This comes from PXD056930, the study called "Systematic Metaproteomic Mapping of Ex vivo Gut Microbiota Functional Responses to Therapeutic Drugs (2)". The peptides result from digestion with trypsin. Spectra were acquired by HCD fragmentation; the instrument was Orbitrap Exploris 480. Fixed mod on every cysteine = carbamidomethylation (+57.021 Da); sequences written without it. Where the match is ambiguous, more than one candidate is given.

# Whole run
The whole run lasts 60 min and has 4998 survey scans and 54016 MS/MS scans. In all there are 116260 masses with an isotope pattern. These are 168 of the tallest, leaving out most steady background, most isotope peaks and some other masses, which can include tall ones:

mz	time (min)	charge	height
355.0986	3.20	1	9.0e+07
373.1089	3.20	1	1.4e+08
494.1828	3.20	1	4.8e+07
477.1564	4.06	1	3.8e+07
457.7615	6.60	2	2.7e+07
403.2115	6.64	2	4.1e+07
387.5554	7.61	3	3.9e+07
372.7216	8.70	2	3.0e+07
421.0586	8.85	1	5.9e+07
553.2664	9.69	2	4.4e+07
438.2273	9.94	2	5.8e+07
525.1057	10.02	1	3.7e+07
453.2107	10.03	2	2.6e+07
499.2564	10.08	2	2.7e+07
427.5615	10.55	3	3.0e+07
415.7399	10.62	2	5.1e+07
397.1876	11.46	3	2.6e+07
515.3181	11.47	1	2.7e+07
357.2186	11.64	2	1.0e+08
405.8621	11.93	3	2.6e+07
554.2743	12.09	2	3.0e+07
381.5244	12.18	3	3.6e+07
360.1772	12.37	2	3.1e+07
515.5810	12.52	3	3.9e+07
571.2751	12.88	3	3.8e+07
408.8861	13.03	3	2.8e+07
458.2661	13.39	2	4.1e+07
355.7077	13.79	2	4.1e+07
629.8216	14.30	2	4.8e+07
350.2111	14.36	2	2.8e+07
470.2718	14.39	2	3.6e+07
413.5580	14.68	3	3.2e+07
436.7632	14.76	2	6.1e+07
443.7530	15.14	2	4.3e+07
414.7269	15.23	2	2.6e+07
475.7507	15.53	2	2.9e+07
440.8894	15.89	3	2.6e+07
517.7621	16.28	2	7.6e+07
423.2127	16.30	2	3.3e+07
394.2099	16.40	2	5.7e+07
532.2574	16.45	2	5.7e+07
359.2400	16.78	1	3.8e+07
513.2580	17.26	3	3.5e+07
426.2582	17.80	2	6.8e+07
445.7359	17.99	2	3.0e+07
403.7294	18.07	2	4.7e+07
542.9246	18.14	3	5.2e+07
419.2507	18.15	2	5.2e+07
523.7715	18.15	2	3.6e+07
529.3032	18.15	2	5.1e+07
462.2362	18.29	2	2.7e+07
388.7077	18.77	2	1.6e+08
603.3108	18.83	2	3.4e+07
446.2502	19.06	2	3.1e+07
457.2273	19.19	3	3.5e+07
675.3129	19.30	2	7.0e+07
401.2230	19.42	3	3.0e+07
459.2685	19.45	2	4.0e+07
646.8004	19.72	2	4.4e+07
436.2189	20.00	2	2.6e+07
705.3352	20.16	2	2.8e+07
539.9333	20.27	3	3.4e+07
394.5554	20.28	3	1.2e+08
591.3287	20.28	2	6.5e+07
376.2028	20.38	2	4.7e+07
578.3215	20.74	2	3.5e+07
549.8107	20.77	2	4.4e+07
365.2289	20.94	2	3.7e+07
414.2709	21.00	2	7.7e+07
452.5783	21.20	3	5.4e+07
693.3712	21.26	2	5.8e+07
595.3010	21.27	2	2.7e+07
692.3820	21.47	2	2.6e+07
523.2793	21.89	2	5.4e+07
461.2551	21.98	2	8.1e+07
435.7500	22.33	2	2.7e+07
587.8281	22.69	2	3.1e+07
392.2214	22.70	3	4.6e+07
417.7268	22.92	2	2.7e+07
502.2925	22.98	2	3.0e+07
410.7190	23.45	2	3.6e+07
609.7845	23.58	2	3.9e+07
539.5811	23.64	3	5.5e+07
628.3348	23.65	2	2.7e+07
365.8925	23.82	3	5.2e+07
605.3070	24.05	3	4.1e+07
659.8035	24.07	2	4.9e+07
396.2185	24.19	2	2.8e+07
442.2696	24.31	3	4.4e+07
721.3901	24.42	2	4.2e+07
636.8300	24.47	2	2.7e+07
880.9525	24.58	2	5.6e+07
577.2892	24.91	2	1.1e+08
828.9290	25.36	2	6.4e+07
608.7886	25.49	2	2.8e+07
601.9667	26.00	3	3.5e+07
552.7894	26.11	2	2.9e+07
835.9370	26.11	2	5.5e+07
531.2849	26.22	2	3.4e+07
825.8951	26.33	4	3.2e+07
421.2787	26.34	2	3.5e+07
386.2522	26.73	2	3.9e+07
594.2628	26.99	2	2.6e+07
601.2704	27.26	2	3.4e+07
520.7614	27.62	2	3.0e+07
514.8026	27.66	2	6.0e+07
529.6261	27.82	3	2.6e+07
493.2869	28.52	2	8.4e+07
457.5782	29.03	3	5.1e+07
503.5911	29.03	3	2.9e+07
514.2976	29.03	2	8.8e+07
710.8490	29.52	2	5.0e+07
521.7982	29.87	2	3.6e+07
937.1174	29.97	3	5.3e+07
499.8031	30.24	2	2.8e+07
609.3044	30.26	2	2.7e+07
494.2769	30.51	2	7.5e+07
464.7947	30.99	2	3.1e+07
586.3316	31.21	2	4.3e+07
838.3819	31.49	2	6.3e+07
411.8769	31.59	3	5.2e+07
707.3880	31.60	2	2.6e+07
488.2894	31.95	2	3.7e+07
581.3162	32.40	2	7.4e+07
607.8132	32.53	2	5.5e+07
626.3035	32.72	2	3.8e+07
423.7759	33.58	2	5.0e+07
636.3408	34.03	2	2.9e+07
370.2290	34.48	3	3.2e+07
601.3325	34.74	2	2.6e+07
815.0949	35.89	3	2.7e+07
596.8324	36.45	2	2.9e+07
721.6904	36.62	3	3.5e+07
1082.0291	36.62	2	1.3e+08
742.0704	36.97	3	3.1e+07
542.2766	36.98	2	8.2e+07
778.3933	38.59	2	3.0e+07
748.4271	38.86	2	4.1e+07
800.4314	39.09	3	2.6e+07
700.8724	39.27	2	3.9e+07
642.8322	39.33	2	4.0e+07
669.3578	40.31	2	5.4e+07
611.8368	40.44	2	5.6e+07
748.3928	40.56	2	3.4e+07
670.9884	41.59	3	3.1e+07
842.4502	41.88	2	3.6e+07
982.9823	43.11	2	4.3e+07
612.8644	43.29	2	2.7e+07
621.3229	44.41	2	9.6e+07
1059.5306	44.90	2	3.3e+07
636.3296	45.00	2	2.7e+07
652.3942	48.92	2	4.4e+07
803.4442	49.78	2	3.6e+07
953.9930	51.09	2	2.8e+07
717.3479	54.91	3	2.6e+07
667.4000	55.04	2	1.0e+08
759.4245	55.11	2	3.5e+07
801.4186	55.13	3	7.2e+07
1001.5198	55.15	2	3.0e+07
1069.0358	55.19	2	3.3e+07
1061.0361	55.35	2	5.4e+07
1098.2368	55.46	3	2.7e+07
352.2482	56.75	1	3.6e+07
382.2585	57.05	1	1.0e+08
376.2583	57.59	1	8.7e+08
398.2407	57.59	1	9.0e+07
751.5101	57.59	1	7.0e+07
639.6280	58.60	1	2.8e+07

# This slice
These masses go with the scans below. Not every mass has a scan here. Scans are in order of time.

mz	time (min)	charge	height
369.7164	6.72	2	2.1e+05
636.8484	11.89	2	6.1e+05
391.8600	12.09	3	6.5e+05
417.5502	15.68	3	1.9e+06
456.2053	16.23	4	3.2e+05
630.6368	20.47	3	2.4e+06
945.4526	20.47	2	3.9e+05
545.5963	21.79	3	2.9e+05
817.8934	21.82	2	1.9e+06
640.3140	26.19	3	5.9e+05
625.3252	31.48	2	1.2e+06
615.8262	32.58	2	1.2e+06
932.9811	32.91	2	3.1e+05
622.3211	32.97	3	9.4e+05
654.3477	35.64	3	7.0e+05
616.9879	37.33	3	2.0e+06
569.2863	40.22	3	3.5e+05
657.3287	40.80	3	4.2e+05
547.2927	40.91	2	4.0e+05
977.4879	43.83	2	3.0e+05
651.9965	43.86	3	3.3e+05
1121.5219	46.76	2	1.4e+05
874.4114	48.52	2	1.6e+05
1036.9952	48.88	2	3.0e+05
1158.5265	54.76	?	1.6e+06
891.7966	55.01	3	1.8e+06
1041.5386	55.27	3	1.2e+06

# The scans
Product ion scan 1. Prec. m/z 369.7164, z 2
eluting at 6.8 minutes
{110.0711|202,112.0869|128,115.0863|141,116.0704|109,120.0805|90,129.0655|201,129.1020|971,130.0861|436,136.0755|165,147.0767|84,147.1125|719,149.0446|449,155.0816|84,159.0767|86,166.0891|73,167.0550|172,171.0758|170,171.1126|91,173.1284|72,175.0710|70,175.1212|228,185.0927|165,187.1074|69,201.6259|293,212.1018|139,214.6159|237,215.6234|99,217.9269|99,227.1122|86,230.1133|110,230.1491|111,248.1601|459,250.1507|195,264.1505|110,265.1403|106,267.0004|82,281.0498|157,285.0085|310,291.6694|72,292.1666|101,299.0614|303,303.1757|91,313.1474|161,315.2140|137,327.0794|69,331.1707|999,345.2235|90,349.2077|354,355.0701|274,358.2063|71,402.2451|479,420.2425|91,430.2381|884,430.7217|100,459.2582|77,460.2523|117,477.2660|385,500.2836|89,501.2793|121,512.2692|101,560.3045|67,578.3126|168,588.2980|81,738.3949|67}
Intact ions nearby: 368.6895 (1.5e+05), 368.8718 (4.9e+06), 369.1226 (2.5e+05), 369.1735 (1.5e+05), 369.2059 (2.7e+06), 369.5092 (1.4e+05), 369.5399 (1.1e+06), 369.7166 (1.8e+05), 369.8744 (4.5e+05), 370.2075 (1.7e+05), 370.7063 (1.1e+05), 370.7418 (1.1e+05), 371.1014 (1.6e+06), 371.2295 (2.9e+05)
Annotated peaks: none
Suggested sequence: unidentified

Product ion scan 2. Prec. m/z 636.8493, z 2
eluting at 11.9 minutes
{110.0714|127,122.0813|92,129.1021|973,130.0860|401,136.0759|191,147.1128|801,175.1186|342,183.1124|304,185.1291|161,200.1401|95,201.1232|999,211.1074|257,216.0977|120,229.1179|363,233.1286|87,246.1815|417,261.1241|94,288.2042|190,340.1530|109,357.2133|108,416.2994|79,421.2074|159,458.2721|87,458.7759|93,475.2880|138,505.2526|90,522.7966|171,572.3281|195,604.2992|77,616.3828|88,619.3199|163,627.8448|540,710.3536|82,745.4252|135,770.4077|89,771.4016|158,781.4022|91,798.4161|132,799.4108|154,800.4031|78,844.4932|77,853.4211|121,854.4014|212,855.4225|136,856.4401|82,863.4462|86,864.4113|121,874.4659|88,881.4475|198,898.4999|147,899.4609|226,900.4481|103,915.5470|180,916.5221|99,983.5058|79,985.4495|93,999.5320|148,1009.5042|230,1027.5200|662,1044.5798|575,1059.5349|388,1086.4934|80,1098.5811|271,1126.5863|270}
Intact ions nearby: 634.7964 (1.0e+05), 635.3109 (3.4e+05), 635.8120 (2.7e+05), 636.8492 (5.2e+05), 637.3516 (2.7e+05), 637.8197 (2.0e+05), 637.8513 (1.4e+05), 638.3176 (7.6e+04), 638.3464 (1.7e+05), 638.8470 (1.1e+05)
Annotated peaks:
147.1128,y1
246.1815,y2
475.2880,y4
844.4932,y7
915.5470,y8
458.2721,y8(2+)
1044.5798,y9
522.7966,y9(2+)
572.3281,y10(2+)
229.1179,b2
798.4161,b7
899.4609,b8
1027.5200,b9
1126.5863,b10
129.1021,y1-18
130.0860,y1-17
357.2133,y3-17
211.1074,b2-18
340.1530,b3-18
881.4475,b8-18
1009.5042,b9-18
505.2526,b9-18(2+)
201.1232,a2
627.8448,precursor-18(2+)
458.7759,y8(2+) isotope
Suggested sequence: EVEANRVTQVK
Confidence: almost certain, 99%

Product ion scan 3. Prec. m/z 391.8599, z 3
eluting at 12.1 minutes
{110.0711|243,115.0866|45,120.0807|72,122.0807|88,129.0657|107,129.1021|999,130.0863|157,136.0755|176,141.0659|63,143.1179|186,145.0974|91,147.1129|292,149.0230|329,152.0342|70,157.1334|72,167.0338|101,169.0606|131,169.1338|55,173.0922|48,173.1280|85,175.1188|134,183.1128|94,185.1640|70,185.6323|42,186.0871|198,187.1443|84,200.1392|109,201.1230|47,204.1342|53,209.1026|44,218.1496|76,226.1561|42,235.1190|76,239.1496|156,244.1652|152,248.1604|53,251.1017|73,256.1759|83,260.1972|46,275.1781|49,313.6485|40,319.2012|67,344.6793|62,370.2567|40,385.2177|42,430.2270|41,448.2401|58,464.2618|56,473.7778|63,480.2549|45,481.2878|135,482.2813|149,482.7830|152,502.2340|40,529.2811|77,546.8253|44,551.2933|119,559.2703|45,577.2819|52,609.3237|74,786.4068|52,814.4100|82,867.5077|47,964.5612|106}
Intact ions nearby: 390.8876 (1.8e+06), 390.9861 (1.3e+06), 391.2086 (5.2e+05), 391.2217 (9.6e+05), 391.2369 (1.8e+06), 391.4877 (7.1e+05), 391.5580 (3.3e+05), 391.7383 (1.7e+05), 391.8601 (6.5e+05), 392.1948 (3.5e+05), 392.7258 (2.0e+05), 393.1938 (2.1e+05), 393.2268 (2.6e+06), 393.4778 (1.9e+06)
Annotated peaks:
175.1188,y1
480.2549,y4
551.2933,y5
344.6793,y6(2+)
502.2340,y9(2+)
143.1179,a2
110.0711,immonium H
136.0755,immonium Y
Suggested sequence: AVDEAHAAAYR
Confidence: highly likely, 90%

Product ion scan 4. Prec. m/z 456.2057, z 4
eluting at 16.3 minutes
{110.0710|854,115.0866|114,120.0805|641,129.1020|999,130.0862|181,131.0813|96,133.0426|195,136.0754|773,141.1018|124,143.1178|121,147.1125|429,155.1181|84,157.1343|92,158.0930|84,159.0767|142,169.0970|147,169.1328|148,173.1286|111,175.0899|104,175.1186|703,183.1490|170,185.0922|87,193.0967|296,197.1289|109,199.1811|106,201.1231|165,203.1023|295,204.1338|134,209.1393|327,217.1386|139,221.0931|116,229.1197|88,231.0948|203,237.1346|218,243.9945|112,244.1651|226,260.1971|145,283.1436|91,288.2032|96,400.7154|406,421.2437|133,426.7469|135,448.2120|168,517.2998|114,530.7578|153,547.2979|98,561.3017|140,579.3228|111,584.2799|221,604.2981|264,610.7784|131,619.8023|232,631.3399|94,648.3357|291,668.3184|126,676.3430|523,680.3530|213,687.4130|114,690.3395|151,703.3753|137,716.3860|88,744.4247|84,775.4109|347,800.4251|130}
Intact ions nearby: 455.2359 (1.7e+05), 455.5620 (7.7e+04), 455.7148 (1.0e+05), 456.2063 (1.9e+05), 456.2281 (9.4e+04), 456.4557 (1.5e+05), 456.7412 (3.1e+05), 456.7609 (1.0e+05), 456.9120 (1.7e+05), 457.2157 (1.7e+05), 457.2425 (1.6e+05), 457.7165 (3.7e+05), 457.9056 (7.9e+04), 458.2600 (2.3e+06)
Annotated peaks:
175.1186,y1
579.3228,y4
716.3860,y5
530.7578,y9(2+)
610.7784,y10(2+)
229.1197,b2
158.0930,y1-17
201.1231,a2
110.0710,immonium H
120.0805,immonium F
133.0426,immonium C(cam)
Suggested sequence: VEGCGVCGTDAHEFKR
Confidence: highly likely, 90%

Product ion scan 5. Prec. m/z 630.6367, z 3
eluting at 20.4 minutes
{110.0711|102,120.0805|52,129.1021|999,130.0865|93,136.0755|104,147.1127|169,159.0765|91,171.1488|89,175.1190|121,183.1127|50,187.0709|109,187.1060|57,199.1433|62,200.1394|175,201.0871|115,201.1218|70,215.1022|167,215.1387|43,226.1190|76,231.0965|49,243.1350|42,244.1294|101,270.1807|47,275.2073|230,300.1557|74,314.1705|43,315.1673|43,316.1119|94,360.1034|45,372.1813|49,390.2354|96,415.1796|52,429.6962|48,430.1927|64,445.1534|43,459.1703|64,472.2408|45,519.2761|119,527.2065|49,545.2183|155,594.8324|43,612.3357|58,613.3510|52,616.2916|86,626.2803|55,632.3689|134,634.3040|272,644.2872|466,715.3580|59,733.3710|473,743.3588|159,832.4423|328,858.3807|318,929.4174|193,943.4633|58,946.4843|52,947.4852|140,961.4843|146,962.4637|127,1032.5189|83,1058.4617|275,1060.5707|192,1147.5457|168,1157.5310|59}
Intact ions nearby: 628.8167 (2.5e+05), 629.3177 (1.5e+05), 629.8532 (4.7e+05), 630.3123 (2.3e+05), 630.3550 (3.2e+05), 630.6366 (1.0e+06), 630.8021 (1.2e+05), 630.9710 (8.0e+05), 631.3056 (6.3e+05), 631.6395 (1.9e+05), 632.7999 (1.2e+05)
Annotated peaks:
147.1127,y1
275.2073,y2
390.2354,y3
519.2761,y4
634.3040,y5
733.3710,y6
832.4423,y7
961.4843,y8
1032.5189,y9
1147.5457,y10
200.1394,b2
315.1673,b3
430.1927,b4
545.2183,b5
644.2872,b6
743.3588,b7
372.1813,b7(2+)
858.3807,b8
429.6962,b8(2+)
929.4174,b9
1058.4617,b10
1157.5310,b11
129.1021,y1-18
130.0865,y1-17
187.1060,y3-17(2+)
616.2916,y5-18
715.3580,y6-18
943.4633,y8-18
472.2408,y8-18(2+)
183.1127,b2-17
527.2065,b5-18
626.2803,b6-18
159.0765,internal AD-28
171.1488,internal VV-28
187.0709,internal AD
199.1433,internal VV
201.0871,internal AE
215.1022,internal DV
244.1294,internal DK
300.1557,internal AEV
314.1705,internal DVV
316.1119,internal DAE
360.1034,internal DED
415.1796,internal VDAE
445.1534,internal DDDV
459.1703,internal VDED
Suggested sequence: KADDDVVDAEVVDEDKK
Confidence: almost certain, 99%

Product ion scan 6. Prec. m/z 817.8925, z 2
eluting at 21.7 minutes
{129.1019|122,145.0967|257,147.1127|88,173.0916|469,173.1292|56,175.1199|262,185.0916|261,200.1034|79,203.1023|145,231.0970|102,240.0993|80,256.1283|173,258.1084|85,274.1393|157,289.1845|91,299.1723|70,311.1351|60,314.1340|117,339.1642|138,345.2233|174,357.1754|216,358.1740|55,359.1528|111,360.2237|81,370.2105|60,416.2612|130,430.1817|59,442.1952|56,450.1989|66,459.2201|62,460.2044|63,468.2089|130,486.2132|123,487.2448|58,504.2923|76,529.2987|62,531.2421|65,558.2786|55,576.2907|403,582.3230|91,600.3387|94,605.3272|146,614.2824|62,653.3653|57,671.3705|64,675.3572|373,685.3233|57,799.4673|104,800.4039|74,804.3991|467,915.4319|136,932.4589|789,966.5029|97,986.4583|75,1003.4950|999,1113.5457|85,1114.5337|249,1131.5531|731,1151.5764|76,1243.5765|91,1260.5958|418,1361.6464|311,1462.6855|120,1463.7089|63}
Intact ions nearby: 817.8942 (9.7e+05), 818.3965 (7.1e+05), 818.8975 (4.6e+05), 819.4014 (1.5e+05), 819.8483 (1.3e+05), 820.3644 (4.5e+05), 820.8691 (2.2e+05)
Annotated peaks:
175.1199,y1
345.2233,y3
416.2612,y4
576.2907,y5
675.3572,y6
804.3991,y7
932.4589,y8
1003.4950,y9
1131.5531,y10
1260.5958,y11
1361.6464,y12
1462.6855,y13
173.0916,b2
274.1393,b3
915.4319,y8-17
1113.5457,y10-18
1114.5337,y10-17
1243.5765,y11-17
256.1283,b3-18
357.1754,b4-18
486.2132,b5-18
614.2824,b6-18
145.0967,a2
185.0916,internal TT-18
200.1034,internal QA
203.1023,internal TT
231.0970,internal TE
240.0993,internal EQ-18
258.1084,internal EQ
359.1528,internal TEQ
460.2044,internal TTEQ
Suggested sequence: TATTEQAQEVCAGIR
Confidence: almost certain, 99%

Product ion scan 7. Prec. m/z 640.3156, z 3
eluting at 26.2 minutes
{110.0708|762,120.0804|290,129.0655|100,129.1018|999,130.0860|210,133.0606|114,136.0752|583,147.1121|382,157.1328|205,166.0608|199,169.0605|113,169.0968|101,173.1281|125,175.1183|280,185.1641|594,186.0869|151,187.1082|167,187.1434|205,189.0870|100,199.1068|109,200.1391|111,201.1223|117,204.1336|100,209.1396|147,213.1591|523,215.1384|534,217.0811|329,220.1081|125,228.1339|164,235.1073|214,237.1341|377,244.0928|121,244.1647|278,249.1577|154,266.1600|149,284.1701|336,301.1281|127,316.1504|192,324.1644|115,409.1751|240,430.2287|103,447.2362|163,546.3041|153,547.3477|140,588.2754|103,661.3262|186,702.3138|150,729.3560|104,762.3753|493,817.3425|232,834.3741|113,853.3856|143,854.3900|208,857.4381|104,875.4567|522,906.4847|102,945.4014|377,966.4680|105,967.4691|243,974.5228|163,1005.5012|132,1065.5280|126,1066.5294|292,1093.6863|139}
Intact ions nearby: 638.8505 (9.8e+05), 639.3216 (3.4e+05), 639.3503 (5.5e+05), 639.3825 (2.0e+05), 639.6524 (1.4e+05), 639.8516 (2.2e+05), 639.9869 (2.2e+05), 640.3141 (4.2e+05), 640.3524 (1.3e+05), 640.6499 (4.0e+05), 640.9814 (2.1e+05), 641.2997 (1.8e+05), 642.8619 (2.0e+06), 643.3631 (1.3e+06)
Annotated peaks:
147.1121,y1
284.1701,y2
447.2362,y3
546.3041,y4
661.3262,y5
762.3753,y6
875.4567,y7
974.5228,y8
237.1341,b2
324.1644,b3
588.2754,b5
702.3138,b6
817.3425,b7
409.1751,b7(2+)
945.4014,b8
129.1018,y1-18
130.0860,y1-17
266.1600,y2-18
209.1396,a2
316.1504,internal TDV
110.0708,immonium H
136.0752,immonium Y
Suggested sequence: VHSYTNDQVLTDVYHK
Confidence: almost certain, 99%

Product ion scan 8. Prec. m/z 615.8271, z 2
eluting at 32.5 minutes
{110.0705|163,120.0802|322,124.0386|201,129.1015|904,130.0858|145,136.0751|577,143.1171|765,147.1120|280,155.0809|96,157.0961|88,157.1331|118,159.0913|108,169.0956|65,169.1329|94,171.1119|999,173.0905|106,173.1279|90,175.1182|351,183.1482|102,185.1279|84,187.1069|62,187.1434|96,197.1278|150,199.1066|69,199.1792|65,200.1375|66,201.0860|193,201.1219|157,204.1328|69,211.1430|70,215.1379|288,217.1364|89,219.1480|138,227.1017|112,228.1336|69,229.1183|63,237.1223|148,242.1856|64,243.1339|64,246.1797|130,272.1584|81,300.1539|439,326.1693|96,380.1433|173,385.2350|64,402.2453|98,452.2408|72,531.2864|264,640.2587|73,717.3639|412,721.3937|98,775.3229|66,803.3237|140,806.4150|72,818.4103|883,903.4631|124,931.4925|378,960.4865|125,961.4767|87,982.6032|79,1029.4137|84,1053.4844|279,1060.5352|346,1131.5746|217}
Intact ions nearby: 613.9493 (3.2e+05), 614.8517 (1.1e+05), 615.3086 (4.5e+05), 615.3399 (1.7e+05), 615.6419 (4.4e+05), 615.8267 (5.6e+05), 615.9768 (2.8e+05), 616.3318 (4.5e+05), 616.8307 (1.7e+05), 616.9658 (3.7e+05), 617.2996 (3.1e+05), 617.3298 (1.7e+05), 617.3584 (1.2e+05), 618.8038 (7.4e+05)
Annotated peaks:
175.1182,y1
402.2453,y3
531.2864,y4
717.3639,y5
818.4103,y6
931.4925,y7
1060.5352,y8
1131.5746,y9
171.1119,b2
300.1539,b3
143.1171,a2
272.1584,a3
173.0905,internal AE-28
187.1434,internal IT-28
197.1278,internal IT-18
200.1375,internal QV-28
201.0860,internal AE
215.1379,internal IT
228.1336,internal QV
243.1339,internal EI
159.0913,immonium W
Suggested sequence: VAEITWEQVR
Confidence: almost certain, 99%

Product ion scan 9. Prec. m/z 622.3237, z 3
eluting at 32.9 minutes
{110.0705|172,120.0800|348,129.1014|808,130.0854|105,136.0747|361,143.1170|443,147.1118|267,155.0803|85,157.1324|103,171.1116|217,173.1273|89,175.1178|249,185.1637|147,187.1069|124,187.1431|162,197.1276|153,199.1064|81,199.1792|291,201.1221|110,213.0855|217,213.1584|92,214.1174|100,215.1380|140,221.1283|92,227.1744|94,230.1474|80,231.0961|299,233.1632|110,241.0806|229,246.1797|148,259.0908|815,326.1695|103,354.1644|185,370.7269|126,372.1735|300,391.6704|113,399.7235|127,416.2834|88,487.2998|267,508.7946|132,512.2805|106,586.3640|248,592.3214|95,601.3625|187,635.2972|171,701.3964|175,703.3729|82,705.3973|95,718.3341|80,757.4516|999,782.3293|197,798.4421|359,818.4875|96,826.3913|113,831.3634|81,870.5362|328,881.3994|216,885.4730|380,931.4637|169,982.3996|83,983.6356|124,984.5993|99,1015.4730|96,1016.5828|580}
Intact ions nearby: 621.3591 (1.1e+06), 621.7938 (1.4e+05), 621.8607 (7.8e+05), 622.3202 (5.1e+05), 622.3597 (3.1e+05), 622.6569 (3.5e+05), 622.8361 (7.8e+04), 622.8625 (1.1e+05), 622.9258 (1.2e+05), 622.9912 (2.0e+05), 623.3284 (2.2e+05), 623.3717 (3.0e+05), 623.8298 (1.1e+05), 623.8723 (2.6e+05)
Annotated peaks:
175.1178,y1
487.2998,y5
586.3640,y6
701.3964,y7
798.4421,y8
399.7235,y8(2+)
885.4730,y9
635.2972,b5
782.3293,b6
391.6704,b6(2+)
881.3994,b7
718.3341,b13(2+)
214.1174,internal VGG
136.0747,immonium Y
Suggested sequence: KYDDLM[Oxidation]VVSPDVGGVVR
Confidence: almost certain, 99%
Probably mixed in: EELIGVNAGIVK (2+), giving y1 147.1118, y2 246.1797, b2 259.0908, b3 372.1735, y4 416.2834, y6 601.3625, y8 757.4516, y9 870.5362

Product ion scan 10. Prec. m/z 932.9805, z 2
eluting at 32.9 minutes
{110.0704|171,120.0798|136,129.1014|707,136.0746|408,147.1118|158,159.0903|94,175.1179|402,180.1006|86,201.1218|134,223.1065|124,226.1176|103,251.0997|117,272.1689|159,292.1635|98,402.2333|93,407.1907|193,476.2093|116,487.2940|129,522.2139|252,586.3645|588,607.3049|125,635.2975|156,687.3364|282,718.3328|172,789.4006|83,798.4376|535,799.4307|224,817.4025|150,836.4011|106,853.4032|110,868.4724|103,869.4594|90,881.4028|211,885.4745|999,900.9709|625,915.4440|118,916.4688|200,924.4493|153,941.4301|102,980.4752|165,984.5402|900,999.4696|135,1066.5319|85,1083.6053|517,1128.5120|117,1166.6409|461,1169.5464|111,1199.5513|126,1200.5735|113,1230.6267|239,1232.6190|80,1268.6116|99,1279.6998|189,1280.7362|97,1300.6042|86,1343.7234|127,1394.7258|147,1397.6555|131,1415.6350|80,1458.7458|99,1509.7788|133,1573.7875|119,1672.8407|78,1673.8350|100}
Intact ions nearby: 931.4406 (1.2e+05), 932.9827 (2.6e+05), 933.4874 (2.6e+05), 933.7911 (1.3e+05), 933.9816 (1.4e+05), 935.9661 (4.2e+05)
Same neutral mass as scan 9, at another charge and at about the same time. Shared peaks include scan 9's b5, b7, b13(2+), y1, y5, y6, y8 and y9.
Annotated peaks:
175.1179,y1
487.2940,y5
586.3645,y6
798.4376,y8
885.4745,y9
984.5402,y10
1083.6053,y11
1230.6267,y12
1343.7234,y13
1458.7458,y14
1573.7875,y15
292.1635,b2
407.1907,b3
522.2139,b4
635.2975,b5
881.4028,b7
980.4752,b8
718.3328,b13(2+)
1166.6409,y12-64
607.3049,y12-17(2+)
1509.7788,y15-64
817.4025,b7-64
916.4688,b8-64
1672.8407,b16-18
853.4032,a7
900.9709,precursor-64(2+)
924.4493,precursor-17(2+)
136.0746,immonium Y
1673.8350,b16-18 isotope
Suggested sequence: KYDDLM[Oxidation]VVSPDVGGVVR
Confidence: almost certain, 99%
Probably mixed in: YSISNTAEYGDYVTGPK (2+), giving y1 147.1118, b2 251.0997, y4 402.2333, y9 999.4696, y10 1128.5120, y11 1199.5513

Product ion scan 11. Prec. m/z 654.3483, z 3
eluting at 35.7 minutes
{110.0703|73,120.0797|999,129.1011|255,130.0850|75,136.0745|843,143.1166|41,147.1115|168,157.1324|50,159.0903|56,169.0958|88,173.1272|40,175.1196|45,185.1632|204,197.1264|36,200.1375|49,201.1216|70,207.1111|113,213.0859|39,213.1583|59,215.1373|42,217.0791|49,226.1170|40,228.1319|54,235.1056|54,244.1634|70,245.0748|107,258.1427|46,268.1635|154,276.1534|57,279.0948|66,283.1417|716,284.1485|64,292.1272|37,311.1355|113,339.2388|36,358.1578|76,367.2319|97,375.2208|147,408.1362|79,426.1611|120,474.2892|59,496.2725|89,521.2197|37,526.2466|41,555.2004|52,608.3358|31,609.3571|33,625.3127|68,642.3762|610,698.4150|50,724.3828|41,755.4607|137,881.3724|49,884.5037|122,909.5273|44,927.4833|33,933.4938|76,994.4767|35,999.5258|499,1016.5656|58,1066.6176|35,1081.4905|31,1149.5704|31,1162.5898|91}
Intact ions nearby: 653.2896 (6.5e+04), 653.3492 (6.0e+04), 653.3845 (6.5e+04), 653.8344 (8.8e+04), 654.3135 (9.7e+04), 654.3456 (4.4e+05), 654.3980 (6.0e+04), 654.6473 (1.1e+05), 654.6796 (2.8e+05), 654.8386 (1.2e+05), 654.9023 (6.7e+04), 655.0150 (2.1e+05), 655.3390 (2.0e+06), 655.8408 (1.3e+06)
Annotated peaks:
147.1115,y1
608.3358,y5
933.4938,y8
1149.5704,y10
213.1583,b2
129.1011,y1-18
130.0850,y1-17
185.1632,a2
136.0745,immonium Y
Suggested sequence: VINLDKESEPDIYNAIK
Confidence: highly likely, 90%
Probably mixed in: FYDELPAVVEK (2+), giving y2 276.1534, b2 311.1355, y3 375.2208, b3 426.1611, y4 474.2892, b4 555.2004, y6 642.3762, y7 755.4607, y8 884.5037, y9 999.5258, y10 1162.5898

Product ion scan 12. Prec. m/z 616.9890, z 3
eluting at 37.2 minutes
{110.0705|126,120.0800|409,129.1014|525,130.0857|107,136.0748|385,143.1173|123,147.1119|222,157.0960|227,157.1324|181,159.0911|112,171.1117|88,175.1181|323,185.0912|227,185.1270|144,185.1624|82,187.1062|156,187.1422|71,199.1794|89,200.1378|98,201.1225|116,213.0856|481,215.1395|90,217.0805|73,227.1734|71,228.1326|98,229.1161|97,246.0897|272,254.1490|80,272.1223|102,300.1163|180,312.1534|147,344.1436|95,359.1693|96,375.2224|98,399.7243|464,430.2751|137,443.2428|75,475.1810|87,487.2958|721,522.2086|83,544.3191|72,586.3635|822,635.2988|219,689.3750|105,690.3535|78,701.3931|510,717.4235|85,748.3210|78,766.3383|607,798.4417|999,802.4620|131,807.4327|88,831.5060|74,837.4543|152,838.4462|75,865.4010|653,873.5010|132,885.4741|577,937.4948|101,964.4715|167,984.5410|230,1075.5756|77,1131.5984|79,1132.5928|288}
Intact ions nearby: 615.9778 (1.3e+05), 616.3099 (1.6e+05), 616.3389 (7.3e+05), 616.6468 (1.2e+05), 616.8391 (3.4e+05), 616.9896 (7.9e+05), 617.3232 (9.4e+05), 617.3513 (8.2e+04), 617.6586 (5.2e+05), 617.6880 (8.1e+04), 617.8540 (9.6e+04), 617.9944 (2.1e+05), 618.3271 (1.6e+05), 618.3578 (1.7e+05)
Relative to scan 10, this peptide measures about 16.00 Da lighter. The peaks in common include that scan's b5, y1, y5, y6, y8, y9 and y10. Moved by the same mass: scan 10's b7 to 865.4010, b8 to 964.4715.
Annotated peaks:
175.1181,y1
430.2751,y4
487.2958,y5
586.3635,y6
701.3931,y7
798.4417,y8
399.7243,y8(2+)
885.4741,y9
443.2428,y9(2+)
984.5410,y10
635.2988,b5
766.3383,b6
865.4010,b7
964.4715,b8
129.1014,internal VG-28
157.0960,internal VG
185.0912,internal SP
187.1062,internal VS
201.1225,internal DL-28
213.0856,internal PD
229.1161,internal DL
272.1223,internal DVG
300.1163,internal SPD
312.1534,internal PDV
344.1436,internal DDL
475.1810,internal DDLM
136.0748,immonium Y
Suggested sequence: KYDDLMVVSPDVGGVVR
Confidence: almost certain, 99%

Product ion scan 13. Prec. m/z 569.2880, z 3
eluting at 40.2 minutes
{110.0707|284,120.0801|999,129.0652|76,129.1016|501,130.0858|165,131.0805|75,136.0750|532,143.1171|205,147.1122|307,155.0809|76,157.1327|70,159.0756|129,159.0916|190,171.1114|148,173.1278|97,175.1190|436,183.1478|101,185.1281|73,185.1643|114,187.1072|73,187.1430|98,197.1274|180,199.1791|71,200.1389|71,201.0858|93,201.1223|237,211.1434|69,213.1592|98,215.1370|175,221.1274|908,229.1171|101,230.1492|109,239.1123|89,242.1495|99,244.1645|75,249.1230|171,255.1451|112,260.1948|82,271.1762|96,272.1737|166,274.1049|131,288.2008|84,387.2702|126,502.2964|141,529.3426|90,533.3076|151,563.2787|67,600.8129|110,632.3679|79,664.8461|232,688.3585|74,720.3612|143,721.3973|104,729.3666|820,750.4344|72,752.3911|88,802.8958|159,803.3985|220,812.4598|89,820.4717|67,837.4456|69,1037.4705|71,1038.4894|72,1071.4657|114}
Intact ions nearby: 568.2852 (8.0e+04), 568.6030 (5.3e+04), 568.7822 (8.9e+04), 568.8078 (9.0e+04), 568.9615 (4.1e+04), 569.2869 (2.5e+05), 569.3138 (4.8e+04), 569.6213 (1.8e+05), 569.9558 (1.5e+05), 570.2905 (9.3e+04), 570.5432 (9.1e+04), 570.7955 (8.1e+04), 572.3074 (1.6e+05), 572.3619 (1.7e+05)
Annotated peaks:
175.1190,y1
288.2008,y2
387.2702,y3
502.2964,y4
688.3585,y6
803.3985,y7
600.8129,y10(2+)
664.8461,y11(2+)
729.3666,y12(2+)
802.8958,y13(2+)
249.1230,b2
271.1762,y2-17
720.3612,y12-18(2+)
221.1274,a2
563.2787,precursor-18(3+)
185.1643,internal VL-28
213.1592,internal VL
242.1495,internal QL
120.0801,immonium F
Suggested sequence: TFEQLRQDADDVLR
Confidence: almost certain, 99%

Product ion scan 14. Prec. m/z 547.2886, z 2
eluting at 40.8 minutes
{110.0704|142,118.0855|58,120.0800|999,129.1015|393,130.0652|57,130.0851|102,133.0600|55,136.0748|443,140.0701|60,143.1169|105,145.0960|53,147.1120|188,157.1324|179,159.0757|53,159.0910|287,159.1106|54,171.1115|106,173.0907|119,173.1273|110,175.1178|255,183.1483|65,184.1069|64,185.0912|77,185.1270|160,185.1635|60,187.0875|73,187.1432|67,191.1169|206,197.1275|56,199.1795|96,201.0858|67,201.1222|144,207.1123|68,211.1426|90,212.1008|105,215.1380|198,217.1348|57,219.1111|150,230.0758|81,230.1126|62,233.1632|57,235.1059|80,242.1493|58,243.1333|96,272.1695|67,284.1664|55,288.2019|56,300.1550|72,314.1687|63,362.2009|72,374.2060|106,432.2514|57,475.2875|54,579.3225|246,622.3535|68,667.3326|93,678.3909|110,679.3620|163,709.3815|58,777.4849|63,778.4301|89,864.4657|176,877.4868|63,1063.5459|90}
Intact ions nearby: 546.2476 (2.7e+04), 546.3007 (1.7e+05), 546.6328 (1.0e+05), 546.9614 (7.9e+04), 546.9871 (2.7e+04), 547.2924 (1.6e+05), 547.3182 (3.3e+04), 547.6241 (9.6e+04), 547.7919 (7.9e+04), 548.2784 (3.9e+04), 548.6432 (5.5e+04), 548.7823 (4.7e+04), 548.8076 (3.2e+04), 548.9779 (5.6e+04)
Annotated peaks:
175.1178,y1
288.2019,y2
432.2514,y4
579.3225,y5
678.3909,y6
864.4657,y7
230.1126,b2
212.1008,b2-18
120.0800,immonium F
159.0910,immonium W
Suggested sequence: QTWVFSGLR
Confidence: highly likely, 90%

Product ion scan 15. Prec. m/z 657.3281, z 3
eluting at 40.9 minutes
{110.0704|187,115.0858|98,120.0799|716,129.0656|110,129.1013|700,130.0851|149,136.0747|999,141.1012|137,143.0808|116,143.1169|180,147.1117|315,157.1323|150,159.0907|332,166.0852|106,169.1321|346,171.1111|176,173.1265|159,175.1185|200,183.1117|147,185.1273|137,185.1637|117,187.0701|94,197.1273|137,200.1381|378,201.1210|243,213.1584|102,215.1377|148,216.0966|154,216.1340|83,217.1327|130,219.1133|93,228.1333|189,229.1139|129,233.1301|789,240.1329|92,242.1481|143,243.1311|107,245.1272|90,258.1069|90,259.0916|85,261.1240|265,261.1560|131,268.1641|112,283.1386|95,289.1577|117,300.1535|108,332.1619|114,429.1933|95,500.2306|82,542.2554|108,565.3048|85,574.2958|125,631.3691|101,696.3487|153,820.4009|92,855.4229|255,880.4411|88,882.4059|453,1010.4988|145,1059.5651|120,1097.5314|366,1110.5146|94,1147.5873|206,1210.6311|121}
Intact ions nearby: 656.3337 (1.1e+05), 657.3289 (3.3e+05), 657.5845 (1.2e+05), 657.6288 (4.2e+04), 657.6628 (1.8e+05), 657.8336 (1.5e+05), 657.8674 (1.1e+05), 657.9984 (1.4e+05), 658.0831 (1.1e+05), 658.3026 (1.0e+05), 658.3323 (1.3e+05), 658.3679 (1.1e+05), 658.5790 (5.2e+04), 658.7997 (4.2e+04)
Annotated peaks:
175.1185,y1
289.1577,y3
565.3048,y5
696.3487,y6
882.4059,y8
1010.4988,y9
1097.5314,y10
1210.6311,y11
855.4229,y16(2+)
261.1240,b2
332.1619,b3
197.1273,b2-64
268.1641,b3-64
233.1301,a2
228.1333,internal IGG
242.1481,internal IAG
300.1535,internal GLE
429.1933,internal GLEE
136.0747,immonium Y
Suggested sequence: M[Oxidation]IAGLEEISKGEMYIGGR
Confidence: almost certain, 99%

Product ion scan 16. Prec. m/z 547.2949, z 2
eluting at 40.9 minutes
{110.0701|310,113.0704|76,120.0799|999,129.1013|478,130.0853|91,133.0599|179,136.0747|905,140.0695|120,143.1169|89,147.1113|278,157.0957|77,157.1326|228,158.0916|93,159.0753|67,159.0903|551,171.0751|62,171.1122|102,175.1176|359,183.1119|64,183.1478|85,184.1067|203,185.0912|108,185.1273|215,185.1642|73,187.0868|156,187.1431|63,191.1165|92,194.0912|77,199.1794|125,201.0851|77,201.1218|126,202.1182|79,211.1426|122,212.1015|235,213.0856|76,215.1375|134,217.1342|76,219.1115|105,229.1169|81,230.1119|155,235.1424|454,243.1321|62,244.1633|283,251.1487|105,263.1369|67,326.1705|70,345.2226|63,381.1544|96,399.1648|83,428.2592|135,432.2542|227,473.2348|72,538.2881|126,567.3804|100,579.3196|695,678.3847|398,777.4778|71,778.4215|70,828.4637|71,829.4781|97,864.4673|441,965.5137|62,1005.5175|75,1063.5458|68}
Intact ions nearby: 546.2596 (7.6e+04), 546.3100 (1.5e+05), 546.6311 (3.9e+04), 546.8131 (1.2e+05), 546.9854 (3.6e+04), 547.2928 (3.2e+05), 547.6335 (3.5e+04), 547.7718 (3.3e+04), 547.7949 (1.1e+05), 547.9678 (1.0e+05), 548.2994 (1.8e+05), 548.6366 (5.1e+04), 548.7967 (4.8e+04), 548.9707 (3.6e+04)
The same precursor as scan 14 and at about the same time. Recurring here: that scan's b2, y1, y4, y5, y6 and y7.
Annotated peaks:
175.1176,y1
345.2226,y3
432.2542,y4
579.3196,y5
678.3847,y6
864.4673,y7
965.5137,y8
230.1119,b2
158.0916,y1-17
212.1015,b2-18
213.0856,b2-17
399.1648,b3-17
202.1182,a2
538.2881,precursor-18(2+)
143.1169,internal GL-28
171.1122,internal GL
120.0799,immonium F
159.0903,immonium W
Suggested sequence: QTWVFSGLR
Confidence: almost certain, 99%

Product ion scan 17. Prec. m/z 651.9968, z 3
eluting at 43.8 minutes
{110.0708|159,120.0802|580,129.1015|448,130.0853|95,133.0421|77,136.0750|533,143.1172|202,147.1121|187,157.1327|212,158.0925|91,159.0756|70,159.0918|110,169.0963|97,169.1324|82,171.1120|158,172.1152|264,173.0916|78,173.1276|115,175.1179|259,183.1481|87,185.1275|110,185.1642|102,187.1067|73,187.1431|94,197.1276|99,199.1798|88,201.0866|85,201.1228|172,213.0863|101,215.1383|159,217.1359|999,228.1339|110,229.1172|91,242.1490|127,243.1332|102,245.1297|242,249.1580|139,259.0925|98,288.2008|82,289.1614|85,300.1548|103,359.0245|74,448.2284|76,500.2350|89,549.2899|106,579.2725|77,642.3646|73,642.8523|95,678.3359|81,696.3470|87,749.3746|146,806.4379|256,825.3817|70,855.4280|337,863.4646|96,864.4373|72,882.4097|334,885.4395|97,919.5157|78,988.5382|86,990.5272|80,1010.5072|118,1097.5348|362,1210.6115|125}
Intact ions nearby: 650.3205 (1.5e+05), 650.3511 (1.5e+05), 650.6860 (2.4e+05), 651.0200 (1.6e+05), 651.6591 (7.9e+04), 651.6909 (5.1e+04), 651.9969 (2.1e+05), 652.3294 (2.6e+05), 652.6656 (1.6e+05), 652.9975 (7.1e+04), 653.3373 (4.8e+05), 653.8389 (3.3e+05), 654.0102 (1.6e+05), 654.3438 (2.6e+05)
Compared with scan 15, the neutral mass is about 15.99 Da lighter. Shared peaks include scan 15's y1, y3, y6, y8, y9, y10, y11 and y16(2+). Moved by the same mass: that scan's b2 to 245.1297.
Annotated peaks:
175.1179,y1
289.1614,y3
696.3470,y6
825.3817,y7
882.4097,y8
1010.5072,y9
1097.5348,y10
1210.6115,y11
855.4280,y16(2+)
245.1297,b2
158.0925,y1-17
217.1359,a2
228.1339,internal IGG
242.1490,internal IAG
300.1548,internal GLE
136.0750,immonium Y
Suggested sequence: MIAGLEEISKGEMYIGGR
Confidence: almost certain, 99%

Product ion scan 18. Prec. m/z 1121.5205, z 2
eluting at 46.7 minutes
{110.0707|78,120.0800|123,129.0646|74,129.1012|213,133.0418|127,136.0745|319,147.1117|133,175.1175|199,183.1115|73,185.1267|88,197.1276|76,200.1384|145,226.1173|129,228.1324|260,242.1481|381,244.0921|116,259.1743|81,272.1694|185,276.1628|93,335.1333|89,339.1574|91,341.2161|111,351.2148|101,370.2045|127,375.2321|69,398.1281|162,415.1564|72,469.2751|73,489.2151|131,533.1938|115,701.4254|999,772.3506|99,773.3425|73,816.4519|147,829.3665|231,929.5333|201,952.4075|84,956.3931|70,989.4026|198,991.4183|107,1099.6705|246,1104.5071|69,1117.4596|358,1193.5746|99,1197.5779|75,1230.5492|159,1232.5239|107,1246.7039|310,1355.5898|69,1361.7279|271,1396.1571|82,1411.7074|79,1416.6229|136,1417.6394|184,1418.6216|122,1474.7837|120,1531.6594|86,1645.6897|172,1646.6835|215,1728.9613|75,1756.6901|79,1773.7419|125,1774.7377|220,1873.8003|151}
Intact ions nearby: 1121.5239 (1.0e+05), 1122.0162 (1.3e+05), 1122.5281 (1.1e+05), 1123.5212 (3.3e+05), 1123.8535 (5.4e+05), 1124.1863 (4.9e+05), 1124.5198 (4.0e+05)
Annotated peaks:
175.1175,y1
272.1694,y2
489.2151,y4
772.3506,y6
829.3665,y7
989.4026,y8
1117.4596,y9
1230.5492,y10
1416.6229,y11
1531.6594,y12
1645.6897,y13
1773.7419,y14
129.0646,b2
242.1481,b3
370.2045,b4
469.2751,b5
341.2161,internal LQV
133.0418,immonium C(cam)
1646.6835,y13 isotope
1774.7377,y14 isotope
Suggested sequence: GALQVQNDWIQCGPWGCPR
Confidence: almost certain, 99%

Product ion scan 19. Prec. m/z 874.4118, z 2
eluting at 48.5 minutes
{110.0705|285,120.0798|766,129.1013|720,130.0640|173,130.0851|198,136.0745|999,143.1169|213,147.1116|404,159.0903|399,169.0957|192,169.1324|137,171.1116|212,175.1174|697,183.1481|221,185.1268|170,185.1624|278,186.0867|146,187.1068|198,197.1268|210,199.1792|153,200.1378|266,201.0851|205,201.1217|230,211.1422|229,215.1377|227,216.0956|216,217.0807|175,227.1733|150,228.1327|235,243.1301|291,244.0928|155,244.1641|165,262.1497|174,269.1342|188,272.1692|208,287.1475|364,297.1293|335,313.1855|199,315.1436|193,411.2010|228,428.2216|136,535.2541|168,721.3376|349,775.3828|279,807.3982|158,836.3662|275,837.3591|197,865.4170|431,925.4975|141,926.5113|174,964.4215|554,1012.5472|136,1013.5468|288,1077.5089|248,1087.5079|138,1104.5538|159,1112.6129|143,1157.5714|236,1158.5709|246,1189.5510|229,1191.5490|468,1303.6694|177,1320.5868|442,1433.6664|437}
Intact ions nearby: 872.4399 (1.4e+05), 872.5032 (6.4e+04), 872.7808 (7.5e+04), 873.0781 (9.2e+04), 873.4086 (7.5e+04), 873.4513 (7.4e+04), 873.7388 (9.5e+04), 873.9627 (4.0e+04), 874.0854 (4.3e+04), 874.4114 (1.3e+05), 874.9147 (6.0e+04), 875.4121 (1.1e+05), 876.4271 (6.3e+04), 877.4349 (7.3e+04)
Annotated peaks:
175.1174,y1
262.1497,y2
535.2541,y4
721.3376,y5
836.3662,y6
964.4215,y7
1077.5089,y8
1191.5490,y9
1320.5868,y10
1433.6664,y11
315.1436,b2
428.2216,b3
297.1293,b2-18
411.2010,b3-17
287.1475,a2
159.0903,immonium W
Suggested sequence: QWLENIQDWCISR
Confidence: almost certain, 99%

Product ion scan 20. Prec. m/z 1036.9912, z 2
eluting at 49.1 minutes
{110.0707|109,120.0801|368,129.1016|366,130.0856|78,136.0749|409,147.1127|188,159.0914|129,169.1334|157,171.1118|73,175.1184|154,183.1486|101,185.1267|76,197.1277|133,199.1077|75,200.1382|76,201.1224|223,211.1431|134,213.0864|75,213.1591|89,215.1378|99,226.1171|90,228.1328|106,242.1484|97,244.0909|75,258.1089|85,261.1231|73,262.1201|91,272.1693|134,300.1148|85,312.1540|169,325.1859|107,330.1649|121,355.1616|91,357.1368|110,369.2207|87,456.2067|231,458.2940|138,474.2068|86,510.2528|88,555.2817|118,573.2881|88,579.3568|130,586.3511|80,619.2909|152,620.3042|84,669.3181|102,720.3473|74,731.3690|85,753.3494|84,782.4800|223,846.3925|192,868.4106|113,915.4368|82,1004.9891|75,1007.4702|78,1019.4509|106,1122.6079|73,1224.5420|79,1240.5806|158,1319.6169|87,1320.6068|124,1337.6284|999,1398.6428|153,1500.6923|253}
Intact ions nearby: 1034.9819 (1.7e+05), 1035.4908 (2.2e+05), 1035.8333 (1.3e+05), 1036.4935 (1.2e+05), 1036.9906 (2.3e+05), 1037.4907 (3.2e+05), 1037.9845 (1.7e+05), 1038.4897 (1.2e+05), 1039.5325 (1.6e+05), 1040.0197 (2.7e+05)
Annotated peaks:
147.1127,y1
720.3473,y7
1240.5806,y11
1337.6284,y12
669.3181,y12(2+)
1500.6923,y13
915.4368,y16(2+)
573.2881,b6
130.0856,y1-17
1319.6169,y12-18
1320.6068,y12-17
226.1171,b3-18
355.1616,b4-18
456.2067,b5-18
555.2817,b6-18
129.1016,a2
201.1224,internal TV
261.1231,internal YP
312.1540,internal ETV-18
330.1649,internal ETV
731.3690,internal PPFEFL
120.0801,immonium F
136.0749,immonium Y
Suggested sequence: VGSETVYPPFEFLDSNSGK
Confidence: highly likely, 90%

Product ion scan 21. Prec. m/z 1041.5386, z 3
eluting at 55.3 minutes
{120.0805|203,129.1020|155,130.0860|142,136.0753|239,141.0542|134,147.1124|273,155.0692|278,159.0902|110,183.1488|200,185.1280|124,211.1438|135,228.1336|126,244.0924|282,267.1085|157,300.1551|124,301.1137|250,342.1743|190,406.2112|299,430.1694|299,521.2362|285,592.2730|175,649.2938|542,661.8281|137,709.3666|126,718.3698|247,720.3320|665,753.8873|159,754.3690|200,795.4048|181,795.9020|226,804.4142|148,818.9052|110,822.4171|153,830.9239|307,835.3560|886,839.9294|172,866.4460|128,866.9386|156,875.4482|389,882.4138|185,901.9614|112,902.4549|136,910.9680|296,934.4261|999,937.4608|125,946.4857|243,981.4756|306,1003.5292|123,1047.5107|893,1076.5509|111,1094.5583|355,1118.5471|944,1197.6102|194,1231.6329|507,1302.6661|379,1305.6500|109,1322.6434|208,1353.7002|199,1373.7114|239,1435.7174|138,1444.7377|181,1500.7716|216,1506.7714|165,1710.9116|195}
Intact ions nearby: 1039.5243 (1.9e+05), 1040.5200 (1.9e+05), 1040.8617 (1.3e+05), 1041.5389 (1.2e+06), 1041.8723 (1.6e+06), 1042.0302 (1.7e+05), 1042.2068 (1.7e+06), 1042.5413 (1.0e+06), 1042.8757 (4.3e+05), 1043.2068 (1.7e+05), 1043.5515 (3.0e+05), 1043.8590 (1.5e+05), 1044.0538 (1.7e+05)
Annotated peaks:
147.1124,y1
406.2112,y3
521.2362,y4
592.2730,y5
649.2938,y6
720.3320,y7
835.3560,y8
934.4261,y9
1047.5107,y10
1118.5471,y11
1231.6329,y12
1302.6661,y13
1373.7114,y14
1444.7377,y15
267.1085,b2
430.1694,b3
882.4138,b7
981.4756,b8
1094.5583,b9
1322.6434,b12
661.8281,b12(2+)
1435.7174,b13
718.3698,b13(2+)
1506.7714,b14
753.8873,b14(2+)
804.4142,b15(2+)
839.9294,b16(2+)
875.4482,b17(2+)
910.9680,b18(2+)
946.4857,b19(2+)
129.1020,y1-18
130.0860,y1-17
1076.5509,b9-18
709.3666,b13-18(2+)
795.4048,b15-18(2+)
795.9020,b15-17(2+)
830.9239,b16-18(2+)
866.4460,b17-18(2+)
866.9386,b17-17(2+)
901.9614,b18-18(2+)
902.4549,b18-17(2+)
185.1280,internal IA
228.1336,internal NL
244.0924,internal DAG
342.1743,internal IGGN
136.0753,immonium Y
Suggested sequence: EHYPNLQVIGGNIATAAAALALVDAGADCVK
Confidence: almost certain, 99%

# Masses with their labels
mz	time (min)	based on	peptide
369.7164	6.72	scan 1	unknown
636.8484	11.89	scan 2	EVEANRVTQVK
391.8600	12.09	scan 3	AVDEAHAAAYR
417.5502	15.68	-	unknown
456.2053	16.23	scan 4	VEGCGVCGTDAHEFKR
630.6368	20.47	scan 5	KADDDVVDAEVVDEDKK
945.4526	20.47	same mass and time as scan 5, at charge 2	KADDDVVDAEVVDEDKK
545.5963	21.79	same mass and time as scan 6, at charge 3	TATTEQAQEVCAGIR
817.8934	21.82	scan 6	TATTEQAQEVCAGIR
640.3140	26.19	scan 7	VHSYTNDQVLTDVYHK
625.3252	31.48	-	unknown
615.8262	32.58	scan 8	VAEITWEQVR
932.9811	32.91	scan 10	KYDDLM[Oxidation]VVSPDVGGVVR
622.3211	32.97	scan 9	KYDDLM[Oxidation]VVSPDVGGVVR
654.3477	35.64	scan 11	VINLDKESEPDIYNAIK
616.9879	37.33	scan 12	KYDDLMVVSPDVGGVVR
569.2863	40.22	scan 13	TFEQLRQDADDVLR
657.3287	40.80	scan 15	M[Oxidation]IAGLEEISKGEMYIGGR
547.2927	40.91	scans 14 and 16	QTWVFSGLR
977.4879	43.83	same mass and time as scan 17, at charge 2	MIAGLEEISKGEMYIGGR
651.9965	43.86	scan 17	MIAGLEEISKGEMYIGGR
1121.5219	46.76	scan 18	GALQVQNDWIQCGPWGCPR
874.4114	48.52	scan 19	QWLENIQDWCISR
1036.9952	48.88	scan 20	VGSETVYPPFEFLDSNSGK
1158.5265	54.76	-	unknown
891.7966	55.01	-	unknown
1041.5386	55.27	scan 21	EHYPNLQVIGGNIATAAAALALVDAGADCVK